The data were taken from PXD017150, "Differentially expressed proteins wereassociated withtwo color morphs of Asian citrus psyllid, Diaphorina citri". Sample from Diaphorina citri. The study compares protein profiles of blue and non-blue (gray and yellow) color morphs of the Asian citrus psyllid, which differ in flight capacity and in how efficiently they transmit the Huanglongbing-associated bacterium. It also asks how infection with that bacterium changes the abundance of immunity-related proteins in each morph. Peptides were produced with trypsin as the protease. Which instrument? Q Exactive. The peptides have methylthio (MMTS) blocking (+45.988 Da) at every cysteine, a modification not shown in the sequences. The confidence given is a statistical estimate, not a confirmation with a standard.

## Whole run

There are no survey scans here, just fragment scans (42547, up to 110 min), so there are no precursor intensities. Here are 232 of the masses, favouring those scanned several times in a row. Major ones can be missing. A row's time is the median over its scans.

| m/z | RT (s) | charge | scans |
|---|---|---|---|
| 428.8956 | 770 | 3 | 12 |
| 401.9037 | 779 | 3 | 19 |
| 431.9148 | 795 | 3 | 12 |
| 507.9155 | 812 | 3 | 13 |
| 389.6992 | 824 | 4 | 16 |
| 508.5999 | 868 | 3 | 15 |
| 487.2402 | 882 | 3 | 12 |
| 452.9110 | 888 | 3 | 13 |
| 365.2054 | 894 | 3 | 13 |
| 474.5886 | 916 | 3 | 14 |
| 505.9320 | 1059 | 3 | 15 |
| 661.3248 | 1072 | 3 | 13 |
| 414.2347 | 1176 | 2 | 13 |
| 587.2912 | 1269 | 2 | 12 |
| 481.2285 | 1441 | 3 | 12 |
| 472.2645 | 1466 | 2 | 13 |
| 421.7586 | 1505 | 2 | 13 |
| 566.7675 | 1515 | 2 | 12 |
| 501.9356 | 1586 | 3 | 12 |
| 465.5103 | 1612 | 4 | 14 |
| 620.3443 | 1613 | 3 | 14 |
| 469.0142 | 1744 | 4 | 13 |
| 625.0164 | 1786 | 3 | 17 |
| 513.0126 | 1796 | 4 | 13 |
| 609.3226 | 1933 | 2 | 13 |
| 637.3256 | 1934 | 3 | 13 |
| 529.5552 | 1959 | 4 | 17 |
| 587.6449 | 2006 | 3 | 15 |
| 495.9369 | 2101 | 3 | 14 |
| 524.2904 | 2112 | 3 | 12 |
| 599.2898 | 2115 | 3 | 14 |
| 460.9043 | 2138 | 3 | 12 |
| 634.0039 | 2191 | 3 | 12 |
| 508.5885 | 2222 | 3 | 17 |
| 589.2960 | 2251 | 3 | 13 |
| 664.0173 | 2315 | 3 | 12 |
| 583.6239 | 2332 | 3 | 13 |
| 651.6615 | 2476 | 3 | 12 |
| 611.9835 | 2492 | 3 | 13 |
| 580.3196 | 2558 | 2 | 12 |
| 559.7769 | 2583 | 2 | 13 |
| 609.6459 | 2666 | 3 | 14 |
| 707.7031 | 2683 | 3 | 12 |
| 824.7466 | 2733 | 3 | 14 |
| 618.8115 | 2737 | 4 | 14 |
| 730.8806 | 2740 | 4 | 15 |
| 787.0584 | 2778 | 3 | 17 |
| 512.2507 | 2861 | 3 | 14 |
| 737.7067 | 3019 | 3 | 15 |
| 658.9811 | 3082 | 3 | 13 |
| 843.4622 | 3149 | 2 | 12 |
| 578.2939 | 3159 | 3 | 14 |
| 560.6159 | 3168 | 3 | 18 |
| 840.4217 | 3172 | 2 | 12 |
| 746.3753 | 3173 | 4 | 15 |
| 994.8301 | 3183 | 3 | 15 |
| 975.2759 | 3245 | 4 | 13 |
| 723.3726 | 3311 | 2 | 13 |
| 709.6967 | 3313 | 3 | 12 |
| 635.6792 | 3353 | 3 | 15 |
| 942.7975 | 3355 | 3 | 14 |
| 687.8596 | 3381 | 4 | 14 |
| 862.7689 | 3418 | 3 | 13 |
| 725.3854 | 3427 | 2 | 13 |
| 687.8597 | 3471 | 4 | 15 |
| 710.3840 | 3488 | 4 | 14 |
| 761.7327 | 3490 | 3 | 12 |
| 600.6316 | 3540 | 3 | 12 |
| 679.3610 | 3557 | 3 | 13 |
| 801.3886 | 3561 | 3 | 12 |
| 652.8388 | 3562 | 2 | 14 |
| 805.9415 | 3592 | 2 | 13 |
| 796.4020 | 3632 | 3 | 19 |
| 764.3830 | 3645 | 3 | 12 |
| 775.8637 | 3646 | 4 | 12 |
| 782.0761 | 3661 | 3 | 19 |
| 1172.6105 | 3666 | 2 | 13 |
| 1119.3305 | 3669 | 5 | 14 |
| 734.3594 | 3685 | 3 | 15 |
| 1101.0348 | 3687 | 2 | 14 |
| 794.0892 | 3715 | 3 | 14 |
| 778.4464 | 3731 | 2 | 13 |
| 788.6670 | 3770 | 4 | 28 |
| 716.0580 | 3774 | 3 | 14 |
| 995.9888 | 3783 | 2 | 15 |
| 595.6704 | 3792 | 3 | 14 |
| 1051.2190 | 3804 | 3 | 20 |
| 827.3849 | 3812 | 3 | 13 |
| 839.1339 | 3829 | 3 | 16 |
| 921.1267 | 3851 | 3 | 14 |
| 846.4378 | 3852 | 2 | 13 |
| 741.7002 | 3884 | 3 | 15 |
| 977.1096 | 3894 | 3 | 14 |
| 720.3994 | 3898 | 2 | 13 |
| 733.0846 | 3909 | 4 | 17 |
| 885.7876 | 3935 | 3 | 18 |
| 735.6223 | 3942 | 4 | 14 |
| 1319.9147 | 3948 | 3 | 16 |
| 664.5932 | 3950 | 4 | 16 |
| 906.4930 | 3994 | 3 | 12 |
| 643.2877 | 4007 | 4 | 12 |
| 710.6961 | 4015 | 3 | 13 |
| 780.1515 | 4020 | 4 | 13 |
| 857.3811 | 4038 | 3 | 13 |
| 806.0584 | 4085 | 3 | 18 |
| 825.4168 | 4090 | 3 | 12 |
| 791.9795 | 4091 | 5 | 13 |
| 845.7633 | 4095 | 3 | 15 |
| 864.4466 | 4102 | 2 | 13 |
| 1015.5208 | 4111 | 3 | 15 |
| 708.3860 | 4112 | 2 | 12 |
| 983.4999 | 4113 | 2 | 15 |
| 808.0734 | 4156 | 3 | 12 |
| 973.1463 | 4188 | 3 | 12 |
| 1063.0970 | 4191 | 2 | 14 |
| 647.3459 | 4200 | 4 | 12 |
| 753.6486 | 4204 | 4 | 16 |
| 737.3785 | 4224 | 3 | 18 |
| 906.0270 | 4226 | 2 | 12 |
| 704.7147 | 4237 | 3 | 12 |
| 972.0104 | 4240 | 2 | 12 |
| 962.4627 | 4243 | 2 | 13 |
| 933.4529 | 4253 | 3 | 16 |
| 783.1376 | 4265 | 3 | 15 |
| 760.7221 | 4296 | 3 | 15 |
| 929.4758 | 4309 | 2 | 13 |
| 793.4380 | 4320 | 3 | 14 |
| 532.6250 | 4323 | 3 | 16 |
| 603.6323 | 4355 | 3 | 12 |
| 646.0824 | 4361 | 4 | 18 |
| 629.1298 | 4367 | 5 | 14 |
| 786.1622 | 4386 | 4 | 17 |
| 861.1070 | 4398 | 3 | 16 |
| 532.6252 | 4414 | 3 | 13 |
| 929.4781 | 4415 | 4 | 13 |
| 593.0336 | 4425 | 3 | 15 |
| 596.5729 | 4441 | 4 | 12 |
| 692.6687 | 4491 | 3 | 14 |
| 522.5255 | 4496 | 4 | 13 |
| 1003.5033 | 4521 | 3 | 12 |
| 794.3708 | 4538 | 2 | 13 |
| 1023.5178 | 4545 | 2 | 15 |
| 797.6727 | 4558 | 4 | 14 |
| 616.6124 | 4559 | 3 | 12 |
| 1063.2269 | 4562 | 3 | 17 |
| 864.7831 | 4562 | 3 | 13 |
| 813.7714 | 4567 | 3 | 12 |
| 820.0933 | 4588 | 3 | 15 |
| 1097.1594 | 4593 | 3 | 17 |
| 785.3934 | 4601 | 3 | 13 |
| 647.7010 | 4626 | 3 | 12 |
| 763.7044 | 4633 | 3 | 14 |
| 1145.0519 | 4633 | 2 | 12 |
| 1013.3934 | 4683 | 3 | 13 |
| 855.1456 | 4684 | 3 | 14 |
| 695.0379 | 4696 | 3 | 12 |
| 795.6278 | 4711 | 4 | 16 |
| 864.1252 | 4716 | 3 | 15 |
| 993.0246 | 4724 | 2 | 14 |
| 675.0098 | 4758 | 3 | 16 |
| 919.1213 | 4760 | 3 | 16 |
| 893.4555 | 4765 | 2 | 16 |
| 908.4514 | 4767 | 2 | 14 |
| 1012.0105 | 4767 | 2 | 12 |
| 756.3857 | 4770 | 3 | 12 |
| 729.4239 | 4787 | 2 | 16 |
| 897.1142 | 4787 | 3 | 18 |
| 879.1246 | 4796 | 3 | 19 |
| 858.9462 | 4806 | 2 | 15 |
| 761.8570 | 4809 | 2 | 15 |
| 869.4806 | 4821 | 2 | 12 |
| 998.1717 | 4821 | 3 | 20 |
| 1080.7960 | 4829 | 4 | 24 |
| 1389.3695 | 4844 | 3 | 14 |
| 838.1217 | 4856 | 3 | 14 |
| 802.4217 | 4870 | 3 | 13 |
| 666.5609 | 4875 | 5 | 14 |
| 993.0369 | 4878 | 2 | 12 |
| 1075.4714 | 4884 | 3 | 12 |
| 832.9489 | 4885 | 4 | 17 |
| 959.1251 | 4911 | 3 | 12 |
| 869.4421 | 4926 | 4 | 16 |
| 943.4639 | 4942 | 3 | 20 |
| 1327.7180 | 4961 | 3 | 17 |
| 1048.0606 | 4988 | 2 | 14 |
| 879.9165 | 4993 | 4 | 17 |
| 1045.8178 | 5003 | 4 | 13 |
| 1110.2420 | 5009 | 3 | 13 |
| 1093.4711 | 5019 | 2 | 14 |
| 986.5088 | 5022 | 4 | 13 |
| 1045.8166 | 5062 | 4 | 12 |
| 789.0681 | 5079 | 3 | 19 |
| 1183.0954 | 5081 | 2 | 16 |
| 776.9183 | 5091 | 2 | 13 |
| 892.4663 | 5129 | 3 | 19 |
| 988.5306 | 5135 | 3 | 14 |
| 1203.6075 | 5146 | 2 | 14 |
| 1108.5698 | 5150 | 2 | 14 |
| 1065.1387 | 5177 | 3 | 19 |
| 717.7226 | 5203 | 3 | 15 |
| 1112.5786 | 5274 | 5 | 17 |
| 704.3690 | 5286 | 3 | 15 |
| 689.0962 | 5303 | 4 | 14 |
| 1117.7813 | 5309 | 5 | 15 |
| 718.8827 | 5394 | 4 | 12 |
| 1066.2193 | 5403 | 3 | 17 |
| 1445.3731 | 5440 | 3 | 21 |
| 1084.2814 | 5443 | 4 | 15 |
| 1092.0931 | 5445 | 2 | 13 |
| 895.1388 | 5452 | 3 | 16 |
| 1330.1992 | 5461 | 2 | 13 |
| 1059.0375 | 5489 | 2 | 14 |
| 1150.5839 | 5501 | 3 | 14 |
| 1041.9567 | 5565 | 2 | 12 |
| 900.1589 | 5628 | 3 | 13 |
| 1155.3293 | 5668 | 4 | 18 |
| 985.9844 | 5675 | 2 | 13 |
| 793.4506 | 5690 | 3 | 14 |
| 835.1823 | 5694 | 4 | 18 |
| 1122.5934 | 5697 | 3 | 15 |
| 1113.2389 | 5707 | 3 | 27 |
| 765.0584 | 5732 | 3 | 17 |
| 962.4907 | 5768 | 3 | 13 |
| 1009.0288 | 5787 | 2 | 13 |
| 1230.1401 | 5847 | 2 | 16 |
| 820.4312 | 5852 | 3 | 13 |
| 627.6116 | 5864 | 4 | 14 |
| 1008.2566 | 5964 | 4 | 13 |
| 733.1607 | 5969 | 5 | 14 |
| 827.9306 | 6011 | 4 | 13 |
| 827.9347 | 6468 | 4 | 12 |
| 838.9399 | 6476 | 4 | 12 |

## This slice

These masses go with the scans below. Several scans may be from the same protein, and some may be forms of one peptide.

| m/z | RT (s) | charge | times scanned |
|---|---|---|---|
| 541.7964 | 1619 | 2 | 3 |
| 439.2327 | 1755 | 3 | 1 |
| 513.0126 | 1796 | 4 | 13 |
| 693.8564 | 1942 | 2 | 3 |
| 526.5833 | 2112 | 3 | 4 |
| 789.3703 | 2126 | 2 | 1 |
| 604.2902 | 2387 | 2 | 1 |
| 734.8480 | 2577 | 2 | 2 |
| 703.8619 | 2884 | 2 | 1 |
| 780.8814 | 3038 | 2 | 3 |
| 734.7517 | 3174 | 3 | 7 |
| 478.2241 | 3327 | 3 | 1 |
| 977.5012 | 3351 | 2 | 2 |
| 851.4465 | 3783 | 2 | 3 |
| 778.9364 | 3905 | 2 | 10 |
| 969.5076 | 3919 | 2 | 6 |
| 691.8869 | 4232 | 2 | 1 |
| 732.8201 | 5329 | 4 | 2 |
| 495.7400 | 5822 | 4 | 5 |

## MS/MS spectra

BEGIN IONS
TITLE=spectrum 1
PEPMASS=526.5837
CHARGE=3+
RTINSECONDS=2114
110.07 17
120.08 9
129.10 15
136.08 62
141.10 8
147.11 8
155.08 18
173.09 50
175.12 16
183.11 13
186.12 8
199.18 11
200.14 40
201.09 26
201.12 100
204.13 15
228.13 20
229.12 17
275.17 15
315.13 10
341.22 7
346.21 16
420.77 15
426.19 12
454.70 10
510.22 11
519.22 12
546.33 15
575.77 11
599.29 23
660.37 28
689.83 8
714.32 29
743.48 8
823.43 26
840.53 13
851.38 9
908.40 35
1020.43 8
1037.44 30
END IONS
Proposed sequence: AENLIEGHDYNFR
Match confidence: very high
Source protein: Twitchin-like (LOC103512723, A0A3Q0J4R3)
Fragment assignments:
ion	m/z
y1	175.12
y4	599.29
y5	714.32
y6	851.38
y6 2+	426.19
y7	908.40
y7 2+	454.70
y8	1037.44
y8 2+	519.22
y9 2+	575.77
b2	201.09
b3	315.13
y8-H2O 2+	510.22
a2	173.09
NL-CO internal	200.14
NL internal	228.13
NLI internal	341.22
imm(H)	110.07
imm(F)	120.08
imm(Y)	136.08

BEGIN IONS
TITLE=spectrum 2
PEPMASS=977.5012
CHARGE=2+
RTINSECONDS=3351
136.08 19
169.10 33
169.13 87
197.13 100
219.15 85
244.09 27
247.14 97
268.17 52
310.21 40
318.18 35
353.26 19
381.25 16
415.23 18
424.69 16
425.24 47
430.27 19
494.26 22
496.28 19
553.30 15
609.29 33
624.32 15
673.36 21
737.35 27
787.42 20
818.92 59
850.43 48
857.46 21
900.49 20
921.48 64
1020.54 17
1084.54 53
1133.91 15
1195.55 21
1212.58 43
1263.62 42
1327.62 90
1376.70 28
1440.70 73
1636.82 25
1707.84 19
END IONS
Proposed sequence: FVAPVIDQYALQDM(ox)TVK
Match confidence: very high
Source protein: Twitchin-like (LOC103512723, A0A3Q0J4R3)
Fragment assignments:
ion	m/z
y4	494.26
y5	609.29
y6	737.35
y7	850.43
y8	921.48
y9	1084.54
y10	1212.58
y11	1327.62
y12	1440.70
y14	1636.82
y14 2+	818.92
y15	1707.84
b2	247.14
b3	318.18
b4	415.23
y4-CH4SO	430.27
y9-CH4SO	1020.54
y10-NH3	1195.55
y11-CH4SO	1263.62
y12-CH4SO	1376.70
a2	219.15
AP internal	169.10
PV-CO internal	169.13
PV internal	197.13
DQ internal	244.09
VAP internal	268.17
PVI internal	310.21
APVI internal	381.25
PVID internal	425.24
PVIDQ internal	553.30
imm(Y)	136.08

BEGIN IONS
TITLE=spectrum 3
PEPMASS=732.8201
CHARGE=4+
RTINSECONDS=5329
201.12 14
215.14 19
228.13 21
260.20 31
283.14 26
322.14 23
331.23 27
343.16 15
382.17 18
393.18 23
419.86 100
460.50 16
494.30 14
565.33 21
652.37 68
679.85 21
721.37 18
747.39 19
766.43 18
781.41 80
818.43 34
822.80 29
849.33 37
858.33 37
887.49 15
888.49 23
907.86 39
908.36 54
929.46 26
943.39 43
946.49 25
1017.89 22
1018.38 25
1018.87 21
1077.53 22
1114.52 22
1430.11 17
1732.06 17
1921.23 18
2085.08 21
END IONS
Proposed sequence: VQDQHLCGSCWAHSAVACLESAYAIK
Match confidence: very high
Source protein: Fruit bromelain-like (LOC103506565, A0A3Q0ISQ6)
Fragment assignments:
ion	m/z
y2	260.20
y3	331.23
y4	494.30
y5	565.33
y6	652.37
y7	781.41
y10	1114.52
b2	228.13
b3	343.16
b6	721.37
b14 2+	822.80
b15 2+	858.33
b16 2+	907.86
b17 2+	943.39
b18 2+	1017.89
b15-H2O 2+	849.33
SAY internal	322.14
SAYA internal	393.18
b16 2+ iso1	908.36

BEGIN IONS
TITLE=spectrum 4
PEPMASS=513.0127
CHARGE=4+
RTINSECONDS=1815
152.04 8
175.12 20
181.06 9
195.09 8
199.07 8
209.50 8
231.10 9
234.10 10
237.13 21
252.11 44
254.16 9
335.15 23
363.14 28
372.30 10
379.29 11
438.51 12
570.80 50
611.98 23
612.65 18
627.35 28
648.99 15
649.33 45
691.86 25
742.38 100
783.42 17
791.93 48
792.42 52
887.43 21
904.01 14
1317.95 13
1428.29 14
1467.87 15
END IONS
Proposed sequence: no peptide assigned

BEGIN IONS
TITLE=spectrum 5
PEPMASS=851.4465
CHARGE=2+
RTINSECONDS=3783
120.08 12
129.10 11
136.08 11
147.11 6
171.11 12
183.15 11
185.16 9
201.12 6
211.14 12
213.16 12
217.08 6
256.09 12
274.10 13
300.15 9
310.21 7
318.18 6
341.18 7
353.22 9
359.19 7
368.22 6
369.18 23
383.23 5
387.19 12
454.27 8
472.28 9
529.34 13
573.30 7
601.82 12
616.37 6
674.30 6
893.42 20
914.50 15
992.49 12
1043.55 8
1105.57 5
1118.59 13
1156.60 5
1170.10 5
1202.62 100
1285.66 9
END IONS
Proposed sequence: IGESLPLVCQSPITAK
Match confidence: very high
Source protein: Twitchin-like (LOC103512723, A0A3Q0J4R3)
Fragment assignments:
ion	m/z
y1	147.11
y5	529.34
y6	616.37
y8	893.42
y9	992.49
y10	1105.57
y11	1202.62
y11 2+	601.82
b2	171.11
b3	300.15
b4	387.19
y1-H2O	129.10
y2-NH3	201.12
b4-H2O	369.18
a4	359.19
LP-CO internal	183.15
LV-CO internal	185.16
LP internal	211.14
LV internal	213.16
ES internal	217.08
GES-H2O internal	256.09
GES internal	274.10
PLV internal	310.21
PITA internal	383.23
PLVCQS internal	674.30

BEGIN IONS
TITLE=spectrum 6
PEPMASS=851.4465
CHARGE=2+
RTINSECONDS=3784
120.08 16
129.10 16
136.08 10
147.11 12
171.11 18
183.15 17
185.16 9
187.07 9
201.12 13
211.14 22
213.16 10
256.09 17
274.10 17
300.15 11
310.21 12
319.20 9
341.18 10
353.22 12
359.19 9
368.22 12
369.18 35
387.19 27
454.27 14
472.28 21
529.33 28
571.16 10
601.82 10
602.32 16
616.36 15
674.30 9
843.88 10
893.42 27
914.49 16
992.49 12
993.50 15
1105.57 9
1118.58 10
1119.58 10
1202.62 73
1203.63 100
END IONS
Same precursor as scan 5 and at about the same time. Recurring here: scan 5's y1, y5, y6, y8, y9, y10, y11 and y11 2+.
Proposed sequence: IGESLPLVCQSPITAK
Match confidence: very high
Source protein: Twitchin-like (LOC103512723, A0A3Q0J4R3)
Fragment assignments:
ion	m/z
y1	147.11
y3	319.20
y5	529.33
y6	616.36
y8	893.42
y9	992.49
y10	1105.57
y11	1202.62
y11 2+	601.82
b2	171.11
b3	300.15
b4	387.19
y1-H2O	129.10
y2-NH3	201.12
b4-H2O	369.18
a4	359.19
LP-CO internal	183.15
LV-CO internal	185.16
GE internal	187.07
LP internal	211.14
LV internal	213.16
GES-H2O internal	256.09
GES internal	274.10
PLV internal	310.21
PLVCQS internal	674.30
y11 iso1	1203.63

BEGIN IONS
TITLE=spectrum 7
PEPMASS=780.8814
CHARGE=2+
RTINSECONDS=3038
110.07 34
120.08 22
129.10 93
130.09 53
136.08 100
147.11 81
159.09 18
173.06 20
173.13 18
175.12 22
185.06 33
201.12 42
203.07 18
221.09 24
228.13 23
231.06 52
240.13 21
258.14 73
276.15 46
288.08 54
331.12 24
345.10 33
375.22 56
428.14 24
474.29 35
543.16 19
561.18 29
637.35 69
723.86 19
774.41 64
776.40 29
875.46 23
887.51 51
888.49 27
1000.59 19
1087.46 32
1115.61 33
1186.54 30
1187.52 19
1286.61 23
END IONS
Proposed sequence: DDGGTDILHYVVEK
Match confidence: very high
Source protein: Twitchin-like (LOC103512723, A0A3Q0J4R3)
Fragment assignments:
ion	m/z
y1	147.11
y2	276.15
y3	375.22
y4	474.29
y5	637.35
y6	774.41
y7	887.51
y8	1000.59
y9	1115.61
b2	231.06
b3	288.08
b4	345.10
b6	561.18
b10	1087.46
b11	1186.54
y1-H2O	129.10
y1-NH3	130.09
y2-H2O	258.14
b5-H2O	428.14
b6-H2O	543.16
a2	203.07
DG internal	173.06
DGGT internal	331.12
imm(H)	110.07
imm(Y)	136.08

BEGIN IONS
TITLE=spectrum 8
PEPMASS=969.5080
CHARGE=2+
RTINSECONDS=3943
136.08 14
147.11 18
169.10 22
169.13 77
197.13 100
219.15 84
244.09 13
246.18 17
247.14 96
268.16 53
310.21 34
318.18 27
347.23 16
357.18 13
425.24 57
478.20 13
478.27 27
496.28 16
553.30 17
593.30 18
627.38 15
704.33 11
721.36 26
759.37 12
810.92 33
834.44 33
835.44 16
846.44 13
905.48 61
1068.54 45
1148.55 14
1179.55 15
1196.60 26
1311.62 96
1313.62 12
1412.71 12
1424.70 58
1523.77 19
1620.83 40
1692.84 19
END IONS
Compared with scan 2, the neutral mass is about 15.99 Da lighter. Shared peaks include that scan's b2 and b3. Moved by the same mass: that scan's y4 to 478.27, y5 to 593.30, y6 to 721.36, y7 to 834.44, y8 to 905.48.
Proposed sequence: FVAPVIDQYALQDMTVK
Match confidence: very high
Source protein: Twitchin-like (LOC103512723, A0A3Q0J4R3)
Fragment assignments:
ion	m/z
y1	147.11
y2	246.18
y3	347.23
y4	478.27
y5	593.30
y6	721.36
y7	834.44
y8	905.48
y9	1068.54
y10	1196.60
y11	1311.62
y12	1424.70
y13	1523.77
y14	1620.83
y14 2+	810.92
y15 2+	846.44
b2	247.14
b3	318.18
b6	627.38
b15	1692.84
y6-NH3	704.33
y10-NH3	1179.55
a2	219.15
AP internal	169.10
PV-CO internal	169.13
PV internal	197.13
DQ internal	244.09
VAP internal	268.16
PVI internal	310.21
IDQ internal	357.18
PVID internal	425.24
PVIDQ internal	553.30
imm(Y)	136.08

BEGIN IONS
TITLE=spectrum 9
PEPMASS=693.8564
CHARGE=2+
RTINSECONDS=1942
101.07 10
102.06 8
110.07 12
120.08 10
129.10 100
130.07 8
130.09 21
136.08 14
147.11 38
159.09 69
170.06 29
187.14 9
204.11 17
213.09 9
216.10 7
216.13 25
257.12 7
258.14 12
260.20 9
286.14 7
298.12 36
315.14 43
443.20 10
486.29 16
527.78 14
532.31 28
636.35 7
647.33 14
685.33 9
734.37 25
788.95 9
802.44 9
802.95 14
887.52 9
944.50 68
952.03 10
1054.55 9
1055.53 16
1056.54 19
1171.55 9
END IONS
Proposed sequence: WQQPISN(deam)GGSAIK
Match confidence: very high
Source protein: Twitchin-like (LOC103512723, A0A3Q0J4R3)
Fragment assignments:
ion	m/z
y1	147.11
y2	260.20
y6	532.31
y7	647.33
y8	734.37
y10	944.50
b2	315.14
b3	443.20
y1-H2O	129.10
y1-NH3	130.09
y6-NH3 2+	258.14
y11-H2O	1054.55
y11-NH3	1055.53
y11-H2O 2+	527.78
b2-NH3	298.12
parent-NH3 2+	685.33
GSA internal	216.10
QQ internal	257.12
imm(Q)	101.07
imm(W)	159.09
y11-NH3 iso1	1056.54

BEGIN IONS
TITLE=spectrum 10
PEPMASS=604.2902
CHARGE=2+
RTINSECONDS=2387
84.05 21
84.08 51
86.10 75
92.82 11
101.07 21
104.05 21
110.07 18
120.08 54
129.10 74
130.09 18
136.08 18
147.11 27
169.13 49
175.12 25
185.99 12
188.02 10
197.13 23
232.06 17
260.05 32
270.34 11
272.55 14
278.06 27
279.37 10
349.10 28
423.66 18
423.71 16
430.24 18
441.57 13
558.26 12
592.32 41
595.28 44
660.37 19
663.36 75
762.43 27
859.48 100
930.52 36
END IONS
Proposed sequence: QCAPVAGVNFR
Match confidence: very high
Source protein: Gamma-interferon-inducible lysosomal thiol reductase-like (LOC103506626, A0A1S3CWL3)
Fragment assignments:
ion	m/z
y1	175.12
y5	592.32
y6	663.36
y7	762.43
y8	859.48
y8 2+	430.24
y9	930.52
b2	278.06
b3	349.10
b2-H2O	260.05
a1	101.07
parent-H2O 2+	595.28
PV-CO internal	169.13
PV internal	197.13
imm(Q-NH3)	84.05
imm(F)	120.08

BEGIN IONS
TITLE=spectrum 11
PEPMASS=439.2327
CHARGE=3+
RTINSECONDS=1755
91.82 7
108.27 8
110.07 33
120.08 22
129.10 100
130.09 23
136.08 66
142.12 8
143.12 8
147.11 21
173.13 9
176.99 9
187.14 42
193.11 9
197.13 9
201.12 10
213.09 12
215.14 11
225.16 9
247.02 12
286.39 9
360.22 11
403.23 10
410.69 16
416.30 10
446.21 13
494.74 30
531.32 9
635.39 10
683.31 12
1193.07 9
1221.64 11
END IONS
Proposed sequence: ITIPAHMAYGNK
Match confidence: very high
Source protein: peptidylprolyl isomerase (LOC103515618, A0A3Q0JBE1)
Fragment assignments:
ion	m/z
y1	147.11
y6	683.31
y7 2+	410.69
y8 2+	446.21
y9 2+	494.74
b2	215.14
y1-H2O	129.10
y1-NH3	130.09
b2-H2O	197.13
a2	187.14
imm(H)	110.07
imm(Y)	136.08

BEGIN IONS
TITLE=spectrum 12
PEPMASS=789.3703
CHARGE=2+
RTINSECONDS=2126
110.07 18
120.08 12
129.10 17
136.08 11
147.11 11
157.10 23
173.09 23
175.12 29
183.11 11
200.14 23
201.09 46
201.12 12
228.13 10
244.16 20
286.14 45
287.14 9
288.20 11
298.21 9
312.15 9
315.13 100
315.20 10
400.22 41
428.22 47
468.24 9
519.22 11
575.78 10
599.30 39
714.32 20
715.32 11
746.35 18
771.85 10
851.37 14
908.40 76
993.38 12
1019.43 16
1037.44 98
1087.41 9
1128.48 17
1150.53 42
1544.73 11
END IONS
Same neutral mass as scan 1, in a different charge state and at about the same time. Shared peaks include that scan's y1, y4, y5, y6, y7, y8, y8 2+ and y9 2+.
Proposed sequence: AENLIEGHDYNFR
Match confidence: very high
Source protein: Twitchin-like (LOC103512723, A0A3Q0J4R3)
Fragment assignments:
ion	m/z
y1	175.12
y4	599.30
y5	714.32
y6	851.37
y7	908.40
y8	1037.44
y8 2+	519.22
y9	1150.53
y9 2+	575.78
b2	201.09
b3	315.13
b4	428.22
y8-H2O	1019.43
a2	173.09
a3	287.14
a4	400.22
NL-CO internal	200.14
NL internal	228.13
imm(H)	110.07
imm(F)	120.08
imm(Y)	136.08

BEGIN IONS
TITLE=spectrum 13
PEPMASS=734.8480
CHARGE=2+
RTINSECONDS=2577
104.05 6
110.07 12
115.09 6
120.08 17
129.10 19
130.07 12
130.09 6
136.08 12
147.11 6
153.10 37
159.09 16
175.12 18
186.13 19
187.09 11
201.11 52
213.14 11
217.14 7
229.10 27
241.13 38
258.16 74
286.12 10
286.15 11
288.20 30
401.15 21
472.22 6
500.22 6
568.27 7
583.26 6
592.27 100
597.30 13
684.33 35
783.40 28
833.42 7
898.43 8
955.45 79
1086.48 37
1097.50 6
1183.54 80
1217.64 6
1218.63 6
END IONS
Proposed sequence: WVPMGDVSGTYTR
Match confidence: very high
Source protein: Twitchin-like (LOC103512723, A0A3Q0J4R3)
Fragment assignments:
ion	m/z
y1	175.12
y5	597.30
y6	684.33
y7	783.40
y8	898.43
y9	955.45
y10	1086.48
y11	1183.54
y11 2+	592.27
b2	286.15
y11-H2O 2+	583.26
a2	258.16
PM-CO internal	201.11
PM internal	229.10
PMG internal	286.12
PMGD internal	401.15
PMGDV internal	500.22
imm(M)	104.05
imm(Y)	136.08
imm(W)	159.09

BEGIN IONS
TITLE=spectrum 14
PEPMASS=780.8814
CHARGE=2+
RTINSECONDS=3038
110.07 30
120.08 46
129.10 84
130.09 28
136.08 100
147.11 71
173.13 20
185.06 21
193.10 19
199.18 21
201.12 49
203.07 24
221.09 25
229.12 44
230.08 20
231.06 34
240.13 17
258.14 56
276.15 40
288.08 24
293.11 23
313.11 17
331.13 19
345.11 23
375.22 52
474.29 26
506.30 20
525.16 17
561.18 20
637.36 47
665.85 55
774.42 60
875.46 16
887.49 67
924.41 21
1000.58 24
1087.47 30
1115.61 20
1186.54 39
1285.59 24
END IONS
Same precursor as scan 7 and at about the same time. Shared peaks include that scan's y2, y3, y4, y5, y6, y7, y8 and y9.
Proposed sequence: DDGGTDILHYVVEK
Match confidence: very high
Source protein: Twitchin-like (LOC103512723, A0A3Q0J4R3)
Fragment assignments:
ion	m/z
y1	147.11
y2	276.15
y3	375.22
y4	474.29
y5	637.36
y6	774.42
y7	887.49
y8	1000.58
y9	1115.61
y12 2+	665.85
b2	231.06
b3	288.08
b4	345.11
b6	561.18
b9	924.41
b10	1087.47
b11	1186.54
b12	1285.59
y1-H2O	129.10
y1-NH3	130.09
y2-H2O	258.14
a2	203.07
DI-CO internal	201.12
DI internal	229.12
DGG internal	230.08
DGGT internal	331.13
imm(H)	110.07
imm(Y)	136.08

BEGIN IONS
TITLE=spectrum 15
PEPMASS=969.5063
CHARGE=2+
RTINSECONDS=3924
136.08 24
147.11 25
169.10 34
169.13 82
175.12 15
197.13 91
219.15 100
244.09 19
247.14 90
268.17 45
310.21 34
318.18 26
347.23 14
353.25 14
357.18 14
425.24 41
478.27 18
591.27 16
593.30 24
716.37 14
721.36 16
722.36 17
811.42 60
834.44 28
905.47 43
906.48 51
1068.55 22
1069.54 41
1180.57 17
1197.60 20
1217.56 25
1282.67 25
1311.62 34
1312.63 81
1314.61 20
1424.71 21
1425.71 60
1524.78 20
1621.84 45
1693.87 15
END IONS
The same precursor as scan 8 and at about the same time. Recurring here: scan 8's y4, y5, y6, y7, y8, y9, y11 and y12.
Proposed sequence: FVAPVIDQYALQDMTVK
Match confidence: very high
Source protein: Twitchin-like (LOC103512723, A0A3Q0J4R3)
Fragment assignments:
ion	m/z
y1	147.11
y3	347.23
y4	478.27
y5	593.30
y6	721.36
y7	834.44
y8	905.47
y9	1068.55
y11	1311.62
y12	1424.71
b2	247.14
b3	318.18
a2	219.15
VAP internal	268.17
PVI internal	310.21
IDQ internal	357.18
PVID internal	425.24
PVIDQY internal	716.37
imm(Y)	136.08

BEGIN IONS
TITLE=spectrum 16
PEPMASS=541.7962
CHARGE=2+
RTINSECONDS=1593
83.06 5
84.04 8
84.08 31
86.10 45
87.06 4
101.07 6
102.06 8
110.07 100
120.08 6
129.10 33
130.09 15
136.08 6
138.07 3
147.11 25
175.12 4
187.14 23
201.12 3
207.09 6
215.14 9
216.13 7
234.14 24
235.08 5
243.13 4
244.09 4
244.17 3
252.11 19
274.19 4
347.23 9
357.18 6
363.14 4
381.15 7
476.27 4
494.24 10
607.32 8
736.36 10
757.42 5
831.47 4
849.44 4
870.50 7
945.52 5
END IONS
Proposed sequence: HNELIELSK
Match confidence: very high
Source protein: Fruit bromelain-like (LOC103506565, A0A3Q0ISQ6)
Fragment assignments:
ion	m/z
y1	147.11
y2	234.14
y3	347.23
y4	476.27
y7	831.47
y8	945.52
b2	252.11
b3	381.15
b4	494.24
b5	607.32
b6	736.36
b7	849.44
y1-H2O	129.10
y1-NH3	130.09
y2-H2O	216.13
b2-NH3	235.08
b3-H2O	363.14
LS internal	201.12
EL-CO internal	215.14
EL internal	243.13
NE internal	244.09
NEL internal	357.18
imm(E-H2O)	84.04
imm(K-NH3)	84.08
imm(L/I)	86.10
imm(N)	87.06
imm(E)	102.06
imm(H)	110.07

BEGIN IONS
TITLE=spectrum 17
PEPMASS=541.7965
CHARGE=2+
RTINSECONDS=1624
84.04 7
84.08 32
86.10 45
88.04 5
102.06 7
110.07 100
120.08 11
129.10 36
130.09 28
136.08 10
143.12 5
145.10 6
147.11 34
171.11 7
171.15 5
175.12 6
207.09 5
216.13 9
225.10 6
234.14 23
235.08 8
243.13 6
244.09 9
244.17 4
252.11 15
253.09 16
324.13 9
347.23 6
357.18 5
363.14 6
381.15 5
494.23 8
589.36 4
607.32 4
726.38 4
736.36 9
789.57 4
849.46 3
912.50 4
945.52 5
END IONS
The same precursor as scan 16. Shared peaks include scan 16's b3, b4, b5, b6, y1, y2, y3 and y8.
Proposed sequence: HNELIELSK
Match confidence: very high
Source protein: Fruit bromelain-like (LOC103506565, A0A3Q0ISQ6)
Fragment assignments:
ion	m/z
y1	147.11
y2	234.14
y3	347.23
y5	589.36
y8	945.52
b2	252.11
b3	381.15
b4	494.23
b5	607.32
b6	736.36
y1-H2O	129.10
y1-NH3	130.09
y2-H2O	216.13
b2-NH3	235.08
b3-H2O	363.14
EL internal	243.13
NE internal	244.09
NEL internal	357.18
imm(E-H2O)	84.04
imm(K-NH3)	84.08
imm(L/I)	86.10
imm(E)	102.06
imm(H)	110.07

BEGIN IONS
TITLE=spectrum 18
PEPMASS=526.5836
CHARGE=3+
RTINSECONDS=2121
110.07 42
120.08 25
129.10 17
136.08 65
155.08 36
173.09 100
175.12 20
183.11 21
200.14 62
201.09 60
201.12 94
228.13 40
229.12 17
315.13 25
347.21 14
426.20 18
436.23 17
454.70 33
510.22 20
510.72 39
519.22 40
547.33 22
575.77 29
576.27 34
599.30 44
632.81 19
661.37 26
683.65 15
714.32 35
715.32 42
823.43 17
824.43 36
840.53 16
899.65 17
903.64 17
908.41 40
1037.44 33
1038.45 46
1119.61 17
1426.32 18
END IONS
The same precursor as scan 1 and at about the same time. The peaks in common include that scan's y4, y5, y6 2+, y7, y7 2+, y8, y8 2+ and y9 2+.
Proposed sequence: AENLIEGHDYNFR
Match confidence: very high
Source protein: Twitchin-like (LOC103512723, A0A3Q0J4R3)
Fragment assignments:
ion	m/z
y1	175.12
y3	436.23
y4	599.30
y5	714.32
y6 2+	426.20
y7	908.41
y7 2+	454.70
y8	1037.44
y8 2+	519.22
y9 2+	575.77
b2	201.09
b3	315.13
y8-H2O 2+	510.22
y8-NH3 2+	510.72
a2	173.09
NL-CO internal	200.14
NL internal	228.13
imm(H)	110.07
imm(F)	120.08
imm(Y)	136.08
y9 2+ iso1	576.27

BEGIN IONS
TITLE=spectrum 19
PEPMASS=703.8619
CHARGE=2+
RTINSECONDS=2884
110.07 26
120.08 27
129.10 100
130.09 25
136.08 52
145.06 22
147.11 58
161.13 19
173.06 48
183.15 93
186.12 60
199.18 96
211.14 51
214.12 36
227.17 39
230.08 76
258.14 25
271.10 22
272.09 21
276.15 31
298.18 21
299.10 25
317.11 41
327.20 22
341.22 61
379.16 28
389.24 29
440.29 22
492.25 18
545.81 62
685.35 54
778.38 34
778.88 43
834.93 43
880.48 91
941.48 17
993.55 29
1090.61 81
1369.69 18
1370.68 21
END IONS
Proposed sequence: DGGSPISQYIIEK
Match confidence: very high
Source protein: Twitchin-like (LOC103512723, A0A3Q0J4R3)
Fragment assignments:
ion	m/z
y1	147.11
y2	276.15
y3	389.24
y7	880.48
y8	993.55
y9	1090.61
y9 2+	545.81
b2	173.06
b3	230.08
b4	317.11
y1-H2O	129.10
y1-NH3	130.09
y2-H2O	258.14
b4-H2O	299.10
a2	145.06
PI-CO internal	183.15
II-CO internal	199.18
PI internal	211.14
II internal	227.17
SPI internal	298.18
SQY internal	379.16
ISQY internal	492.25
imm(Y)	136.08

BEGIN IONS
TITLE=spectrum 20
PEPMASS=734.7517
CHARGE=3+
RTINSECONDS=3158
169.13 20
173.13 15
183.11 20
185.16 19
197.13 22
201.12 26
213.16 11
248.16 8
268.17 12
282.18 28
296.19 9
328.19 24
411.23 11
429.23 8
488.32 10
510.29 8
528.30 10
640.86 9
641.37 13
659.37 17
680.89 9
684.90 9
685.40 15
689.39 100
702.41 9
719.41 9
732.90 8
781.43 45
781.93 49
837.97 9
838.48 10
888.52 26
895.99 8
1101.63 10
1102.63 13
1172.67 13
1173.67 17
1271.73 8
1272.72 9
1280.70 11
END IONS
Proposed sequence: VTVLDIPSPPEGPLKPSNITK
Match confidence: high
Source protein: Twitchin-like (LOC103512723, A0A3Q0J4R3)
Fragment assignments:
ion	m/z
y2	248.16
y6	659.37
y12	1280.70
y12 2+	640.86
y13 2+	689.39
y14 2+	732.90
y15 2+	781.43
y16 2+	837.97
b2	201.12
b5	528.30
y6-H2O	641.37
y13-NH3 2+	680.89
b2-H2O	183.11
b3-H2O	282.18
b5-H2O	510.29
a2	173.13
VL-CO internal	185.16
VL internal	213.16
GPL internal	268.17
VLD internal	328.19
TVLD internal	429.23
y15 2+ iso1	781.93
Probably mixed in: VPVANVSVVDLTVR/2 at m/z 734.43, with b2 197.13, b3 296.19, y4 488.32, y6 702.41, y8 888.52, y10 1101.63, y11 1172.67, y12 1271.73

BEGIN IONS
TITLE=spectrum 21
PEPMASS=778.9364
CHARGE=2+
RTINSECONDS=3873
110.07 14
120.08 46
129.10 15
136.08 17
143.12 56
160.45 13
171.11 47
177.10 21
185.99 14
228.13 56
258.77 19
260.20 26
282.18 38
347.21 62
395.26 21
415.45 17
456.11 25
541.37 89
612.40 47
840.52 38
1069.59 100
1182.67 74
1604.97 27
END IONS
Proposed sequence: no confident match

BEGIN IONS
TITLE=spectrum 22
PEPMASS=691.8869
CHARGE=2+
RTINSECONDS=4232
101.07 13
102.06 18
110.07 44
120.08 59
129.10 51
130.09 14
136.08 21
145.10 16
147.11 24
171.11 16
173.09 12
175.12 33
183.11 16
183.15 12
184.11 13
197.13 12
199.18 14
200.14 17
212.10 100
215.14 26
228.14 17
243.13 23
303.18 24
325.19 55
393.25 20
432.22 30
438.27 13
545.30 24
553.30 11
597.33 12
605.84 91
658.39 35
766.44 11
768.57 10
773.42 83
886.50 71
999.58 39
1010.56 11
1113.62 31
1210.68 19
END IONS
Proposed sequence: ATPNLLDLLEQR
Match confidence: very high
Source protein: Circumsporozoite protein-like (LOC103505388, A0A3Q0IJY4)
Fragment assignments:
ion	m/z
y1	175.12
y2	303.18
y3	432.22
y4	545.30
y5	658.39
y6	773.42
y7	886.50
y8	999.58
y9	1113.62
y10	1210.68
y10 2+	605.84
b2	173.09
y10-NH3 2+	597.33
a2	145.10
PN-CO internal	184.11
NL-CO internal	200.14
PN internal	212.10
LE-CO internal	215.14
NL internal	228.14
LE internal	243.13
PNL internal	325.19
PNLL internal	438.27
imm(Q)	101.07
imm(E)	102.06

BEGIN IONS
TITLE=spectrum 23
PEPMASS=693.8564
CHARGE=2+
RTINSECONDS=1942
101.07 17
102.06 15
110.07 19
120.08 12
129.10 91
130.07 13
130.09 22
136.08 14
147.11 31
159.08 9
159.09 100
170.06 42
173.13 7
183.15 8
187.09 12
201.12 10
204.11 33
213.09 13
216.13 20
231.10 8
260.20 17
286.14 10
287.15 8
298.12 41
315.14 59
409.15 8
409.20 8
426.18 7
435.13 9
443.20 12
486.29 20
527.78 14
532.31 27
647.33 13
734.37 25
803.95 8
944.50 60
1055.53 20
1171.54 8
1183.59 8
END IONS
The same precursor as scan 9 and at about the same time. The peaks in common include scan 9's b2, b3, y1, y2, y6, y7, y8 and y10.
Proposed sequence: WQQPISN(deam)GGSAIK
Match confidence: very high
Source protein: Twitchin-like (LOC103512723, A0A3Q0J4R3)
Fragment assignments:
ion	m/z
y1	147.11
y2	260.20
y6	532.31
y7	647.33
y8	734.37
y10	944.50
b2	315.14
b3	443.20
y1-H2O	129.10
y1-NH3	130.09
y11-NH3	1055.53
y11-H2O 2+	527.78
y12-NH3	1183.59
b2-NH3	298.12
b3-NH3	426.18
a2	287.15
IS-CO internal	173.13
IS internal	201.12
imm(Q)	101.07
imm(W)	159.09

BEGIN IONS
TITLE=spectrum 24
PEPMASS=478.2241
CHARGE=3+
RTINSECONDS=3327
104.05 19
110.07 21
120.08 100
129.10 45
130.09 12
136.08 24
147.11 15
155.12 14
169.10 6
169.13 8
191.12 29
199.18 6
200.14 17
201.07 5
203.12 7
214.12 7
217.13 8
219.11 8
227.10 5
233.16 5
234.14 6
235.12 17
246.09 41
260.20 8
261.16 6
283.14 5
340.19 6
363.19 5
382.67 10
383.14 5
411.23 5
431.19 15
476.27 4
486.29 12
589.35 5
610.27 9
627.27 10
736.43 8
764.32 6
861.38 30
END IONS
Proposed sequence: GGVMNLPHMLCSK
Match confidence: very high
Source protein: Fruit bromelain-like (LOC103506565, A0A3Q0ISQ6)
Fragment assignments:
ion	m/z
y1	147.11
y2	234.14
y3	383.14
y5	627.27
y6	764.32
y6 2+	382.67
y7	861.38
y7 2+	431.19
y10 2+	610.27
b3	214.12
y1-H2O	129.10
y1-NH3	130.09
imm(M)	104.05
imm(H)	110.07

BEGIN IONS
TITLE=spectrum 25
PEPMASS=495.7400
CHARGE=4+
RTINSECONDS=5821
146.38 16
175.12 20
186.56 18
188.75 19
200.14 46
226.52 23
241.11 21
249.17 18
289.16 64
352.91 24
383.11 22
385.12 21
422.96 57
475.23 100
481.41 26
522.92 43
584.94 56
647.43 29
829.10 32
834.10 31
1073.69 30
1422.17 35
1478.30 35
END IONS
Proposed sequence: no reliable match

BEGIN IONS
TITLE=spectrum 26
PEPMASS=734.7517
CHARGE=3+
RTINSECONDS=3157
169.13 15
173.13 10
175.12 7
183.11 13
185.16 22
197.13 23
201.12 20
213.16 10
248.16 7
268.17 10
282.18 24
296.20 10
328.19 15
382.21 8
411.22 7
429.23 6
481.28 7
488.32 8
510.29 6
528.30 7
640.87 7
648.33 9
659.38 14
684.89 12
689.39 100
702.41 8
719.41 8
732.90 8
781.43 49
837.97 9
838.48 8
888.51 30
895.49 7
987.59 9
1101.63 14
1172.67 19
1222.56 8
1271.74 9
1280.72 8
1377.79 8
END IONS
Same precursor as scan 20 and at about the same time. Shared peaks include scan 20's y2, y6, y12, y12 2+, y13 2+, y14 2+, y15 2+ and y16 2+.
Proposed sequence: VTVLDIPSPPEGPLKPSNITK
Match confidence: high
Source protein: Twitchin-like (LOC103512723, A0A3Q0J4R3)
Fragment assignments:
ion	m/z
y2	248.16
y6	659.38
y12	1280.72
y12 2+	640.87
y13 2+	689.39
y14 2+	732.90
y15 2+	781.43
y16 2+	837.97
y17 2+	895.49
b2	201.12
b5	528.30
b2-H2O	183.11
b3-H2O	282.18
b5-H2O	510.29
a2	173.13
VL-CO internal	185.16
VL internal	213.16
GPL internal	268.17
VLD internal	328.19
TVLD internal	429.23
Probably mixed in: VPVANVSVVDLTVR/2 at m/z 734.43, with y1 175.12, b2 197.13, b3 296.20, b5 481.28, y4 488.32, y6 702.41, y8 888.51, y9 987.59, y10 1101.63, y11 1172.67, y12 1271.74

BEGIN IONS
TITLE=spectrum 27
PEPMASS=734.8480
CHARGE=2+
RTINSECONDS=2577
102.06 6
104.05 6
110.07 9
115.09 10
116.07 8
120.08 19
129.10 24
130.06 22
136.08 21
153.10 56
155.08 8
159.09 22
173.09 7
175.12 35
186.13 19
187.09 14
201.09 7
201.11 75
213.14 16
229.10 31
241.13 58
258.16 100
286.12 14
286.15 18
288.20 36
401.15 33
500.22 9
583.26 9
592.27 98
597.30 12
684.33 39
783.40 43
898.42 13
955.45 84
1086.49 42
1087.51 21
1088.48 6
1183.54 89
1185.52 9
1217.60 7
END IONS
The same precursor as scan 13 and at about the same time. Shared peaks include scan 13's y5, y6, y7, y8, y9, y10, y11 and y11 2+.
Proposed sequence: WVPMGDVSGTYTR
Match confidence: very high
Source protein: Twitchin-like (LOC103512723, A0A3Q0J4R3)
Fragment assignments:
ion	m/z
y1	175.12
y5	597.30
y6	684.33
y7	783.40
y8	898.42
y9	955.45
y10	1086.49
y11	1183.54
y11 2+	592.27
b2	286.15
y11-H2O 2+	583.26
a2	258.16
PM-CO internal	201.11
PM internal	229.10
PMG internal	286.12
PMGD internal	401.15
PMGDV internal	500.22
imm(M)	104.05
imm(Y)	136.08
imm(W)	159.09

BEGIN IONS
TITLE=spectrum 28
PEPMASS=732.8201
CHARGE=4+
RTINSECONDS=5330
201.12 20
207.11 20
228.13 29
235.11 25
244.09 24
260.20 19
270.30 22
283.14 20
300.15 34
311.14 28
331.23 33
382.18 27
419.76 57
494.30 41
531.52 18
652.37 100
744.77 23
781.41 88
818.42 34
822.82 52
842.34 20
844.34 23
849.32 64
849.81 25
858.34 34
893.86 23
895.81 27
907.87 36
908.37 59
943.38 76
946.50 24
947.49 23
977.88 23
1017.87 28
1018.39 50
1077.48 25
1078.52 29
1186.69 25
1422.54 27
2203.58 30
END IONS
The same precursor as scan 3 and at about the same time. The peaks in common include that scan's b16 2+, b17 2+, b18 2+, y2, y3, y4, y6 and y7.
Proposed sequence: VQDQHLCGSCWAHSAVACLESAYAIK
Match confidence: high
Source protein: Fruit bromelain-like (LOC103506565, A0A3Q0ISQ6)
Fragment assignments:
ion	m/z
y2	260.20
y3	331.23
y4	494.30
y6	652.37
y7	781.41
b2	228.13
b14 2+	822.82
b15 2+	858.34
b16 2+	907.87
b17 2+	943.38
b18 2+	1017.87
b15-H2O 2+	849.32
b15-NH3 2+	849.81
AY-CO internal	207.11
AY internal	235.11
QD internal	244.09
b16 2+ iso1	908.37

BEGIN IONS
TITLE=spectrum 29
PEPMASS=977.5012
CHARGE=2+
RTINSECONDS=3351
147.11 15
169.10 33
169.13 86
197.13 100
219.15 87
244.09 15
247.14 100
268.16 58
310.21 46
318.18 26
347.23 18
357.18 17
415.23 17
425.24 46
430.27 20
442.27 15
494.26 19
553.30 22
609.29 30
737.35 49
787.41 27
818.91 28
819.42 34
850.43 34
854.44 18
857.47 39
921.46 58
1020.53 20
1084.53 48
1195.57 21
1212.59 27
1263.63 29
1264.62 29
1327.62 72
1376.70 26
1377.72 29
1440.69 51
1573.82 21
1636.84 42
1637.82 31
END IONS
Same precursor as scan 2 and at about the same time. Recurring here: that scan's y6, y7, y8, y9, y10, y11, y12 and y14 2+.
Proposed sequence: FVAPVIDQYALQDM(ox)TVK
Match confidence: very high
Source protein: Twitchin-like (LOC103512723, A0A3Q0J4R3)
Fragment assignments:
ion	m/z
y1	147.11
y3	347.23
y4	494.26
y5	609.29
y6	737.35
y7	850.43
y8	921.46
y9	1084.53
y10	1212.59
y11	1327.62
y12	1440.69
y14 2+	818.91
y15 2+	854.44
b2	247.14
b3	318.18
b4	415.23
y4-CH4SO	430.27
y8-CH4SO	857.47
y9-CH4SO	1020.53
y10-NH3	1195.57
y11-CH4SO	1263.63
y12-CH4SO	1376.70
a2	219.15
AP internal	169.10
PV-CO internal	169.13
PV internal	197.13
DQ internal	244.09
VAP internal	268.16
PVI internal	310.21
IDQ internal	357.18
PVID internal	425.24
PVIDQ internal	553.30
y14 2+ iso1	819.42
y12-CH4SO iso1	1377.72

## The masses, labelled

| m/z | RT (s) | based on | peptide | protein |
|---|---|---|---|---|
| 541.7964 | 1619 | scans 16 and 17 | HNELIELSK | Fruit bromelain-like (A0A3Q0ISQ6) |
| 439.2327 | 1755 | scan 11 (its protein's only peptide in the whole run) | ITIPAHMAYGNK | peptidylprolyl isomerase (A0A3Q0JBE1) (rests on one peptide) |
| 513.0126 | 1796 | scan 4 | not assigned | - |
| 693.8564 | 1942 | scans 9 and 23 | WQQPISN(deam)GGSAIK | Twitchin-like (A0A3Q0J4R3) |
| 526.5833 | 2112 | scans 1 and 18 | AENLIEGHDYNFR | Twitchin-like (A0A3Q0J4R3) |
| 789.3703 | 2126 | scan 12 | AENLIEGHDYNFR | Twitchin-like (A0A3Q0J4R3) |
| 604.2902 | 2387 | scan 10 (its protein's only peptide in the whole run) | QCAPVAGVNFR | Gamma-interferon-inducible lysosomal thiol reductase-like (A0A1S3CWL3) (rests on one peptide) |
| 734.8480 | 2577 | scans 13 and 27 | WVPMGDVSGTYTR | Twitchin-like (A0A3Q0J4R3) |
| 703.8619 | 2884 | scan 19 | DGGSPISQYIIEK | Twitchin-like (A0A3Q0J4R3) |
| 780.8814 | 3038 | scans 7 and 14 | DDGGTDILHYVVEK | Twitchin-like (A0A3Q0J4R3) |
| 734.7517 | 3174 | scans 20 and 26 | VTVLDIPSPPEGPLKPSNITK | Twitchin-like (A0A3Q0J4R3) |
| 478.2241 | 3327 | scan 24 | GGVMNLPHMLCSK | Fruit bromelain-like (A0A3Q0ISQ6) |
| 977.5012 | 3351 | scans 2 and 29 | FVAPVIDQYALQDM(ox)TVK | Twitchin-like (A0A3Q0J4R3) |
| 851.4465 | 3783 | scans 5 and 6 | IGESLPLVCQSPITAK | Twitchin-like (A0A3Q0J4R3) |
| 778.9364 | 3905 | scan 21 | not assigned | - |
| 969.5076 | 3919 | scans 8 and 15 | FVAPVIDQYALQDMTVK | Twitchin-like (A0A3Q0J4R3) |
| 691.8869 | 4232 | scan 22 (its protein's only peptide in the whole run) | ATPNLLDLLEQR | Circumsporozoite protein-like (A0A3Q0IJY4) (rests on one peptide) |
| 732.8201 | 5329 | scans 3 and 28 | VQDQHLCGSCWAHSAVACLESAYAIK | Fruit bromelain-like (A0A3Q0ISQ6) |
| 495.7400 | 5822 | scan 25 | not assigned | - |

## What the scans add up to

- Scans 1, 2, 5, 6, 7, 8, 9, 12, 13, 14, 15, 18, 19, 20, 23, 26, 27 and 29: 8 peptides of Twitchin-like (LOC103512723, A0A3Q0J4R3). These scans cover residues 320-340, 352-365, 373-398, 405-420, 452-464, 523-539 and 594-606 of its 668 residues.
- Scans 3, 16, 17, 24 and 28: 3 peptides of Fruit bromelain-like (LOC103506565, A0A3Q0ISQ6). These scans cover residues 168-202 and 222-234 of its 256 residues.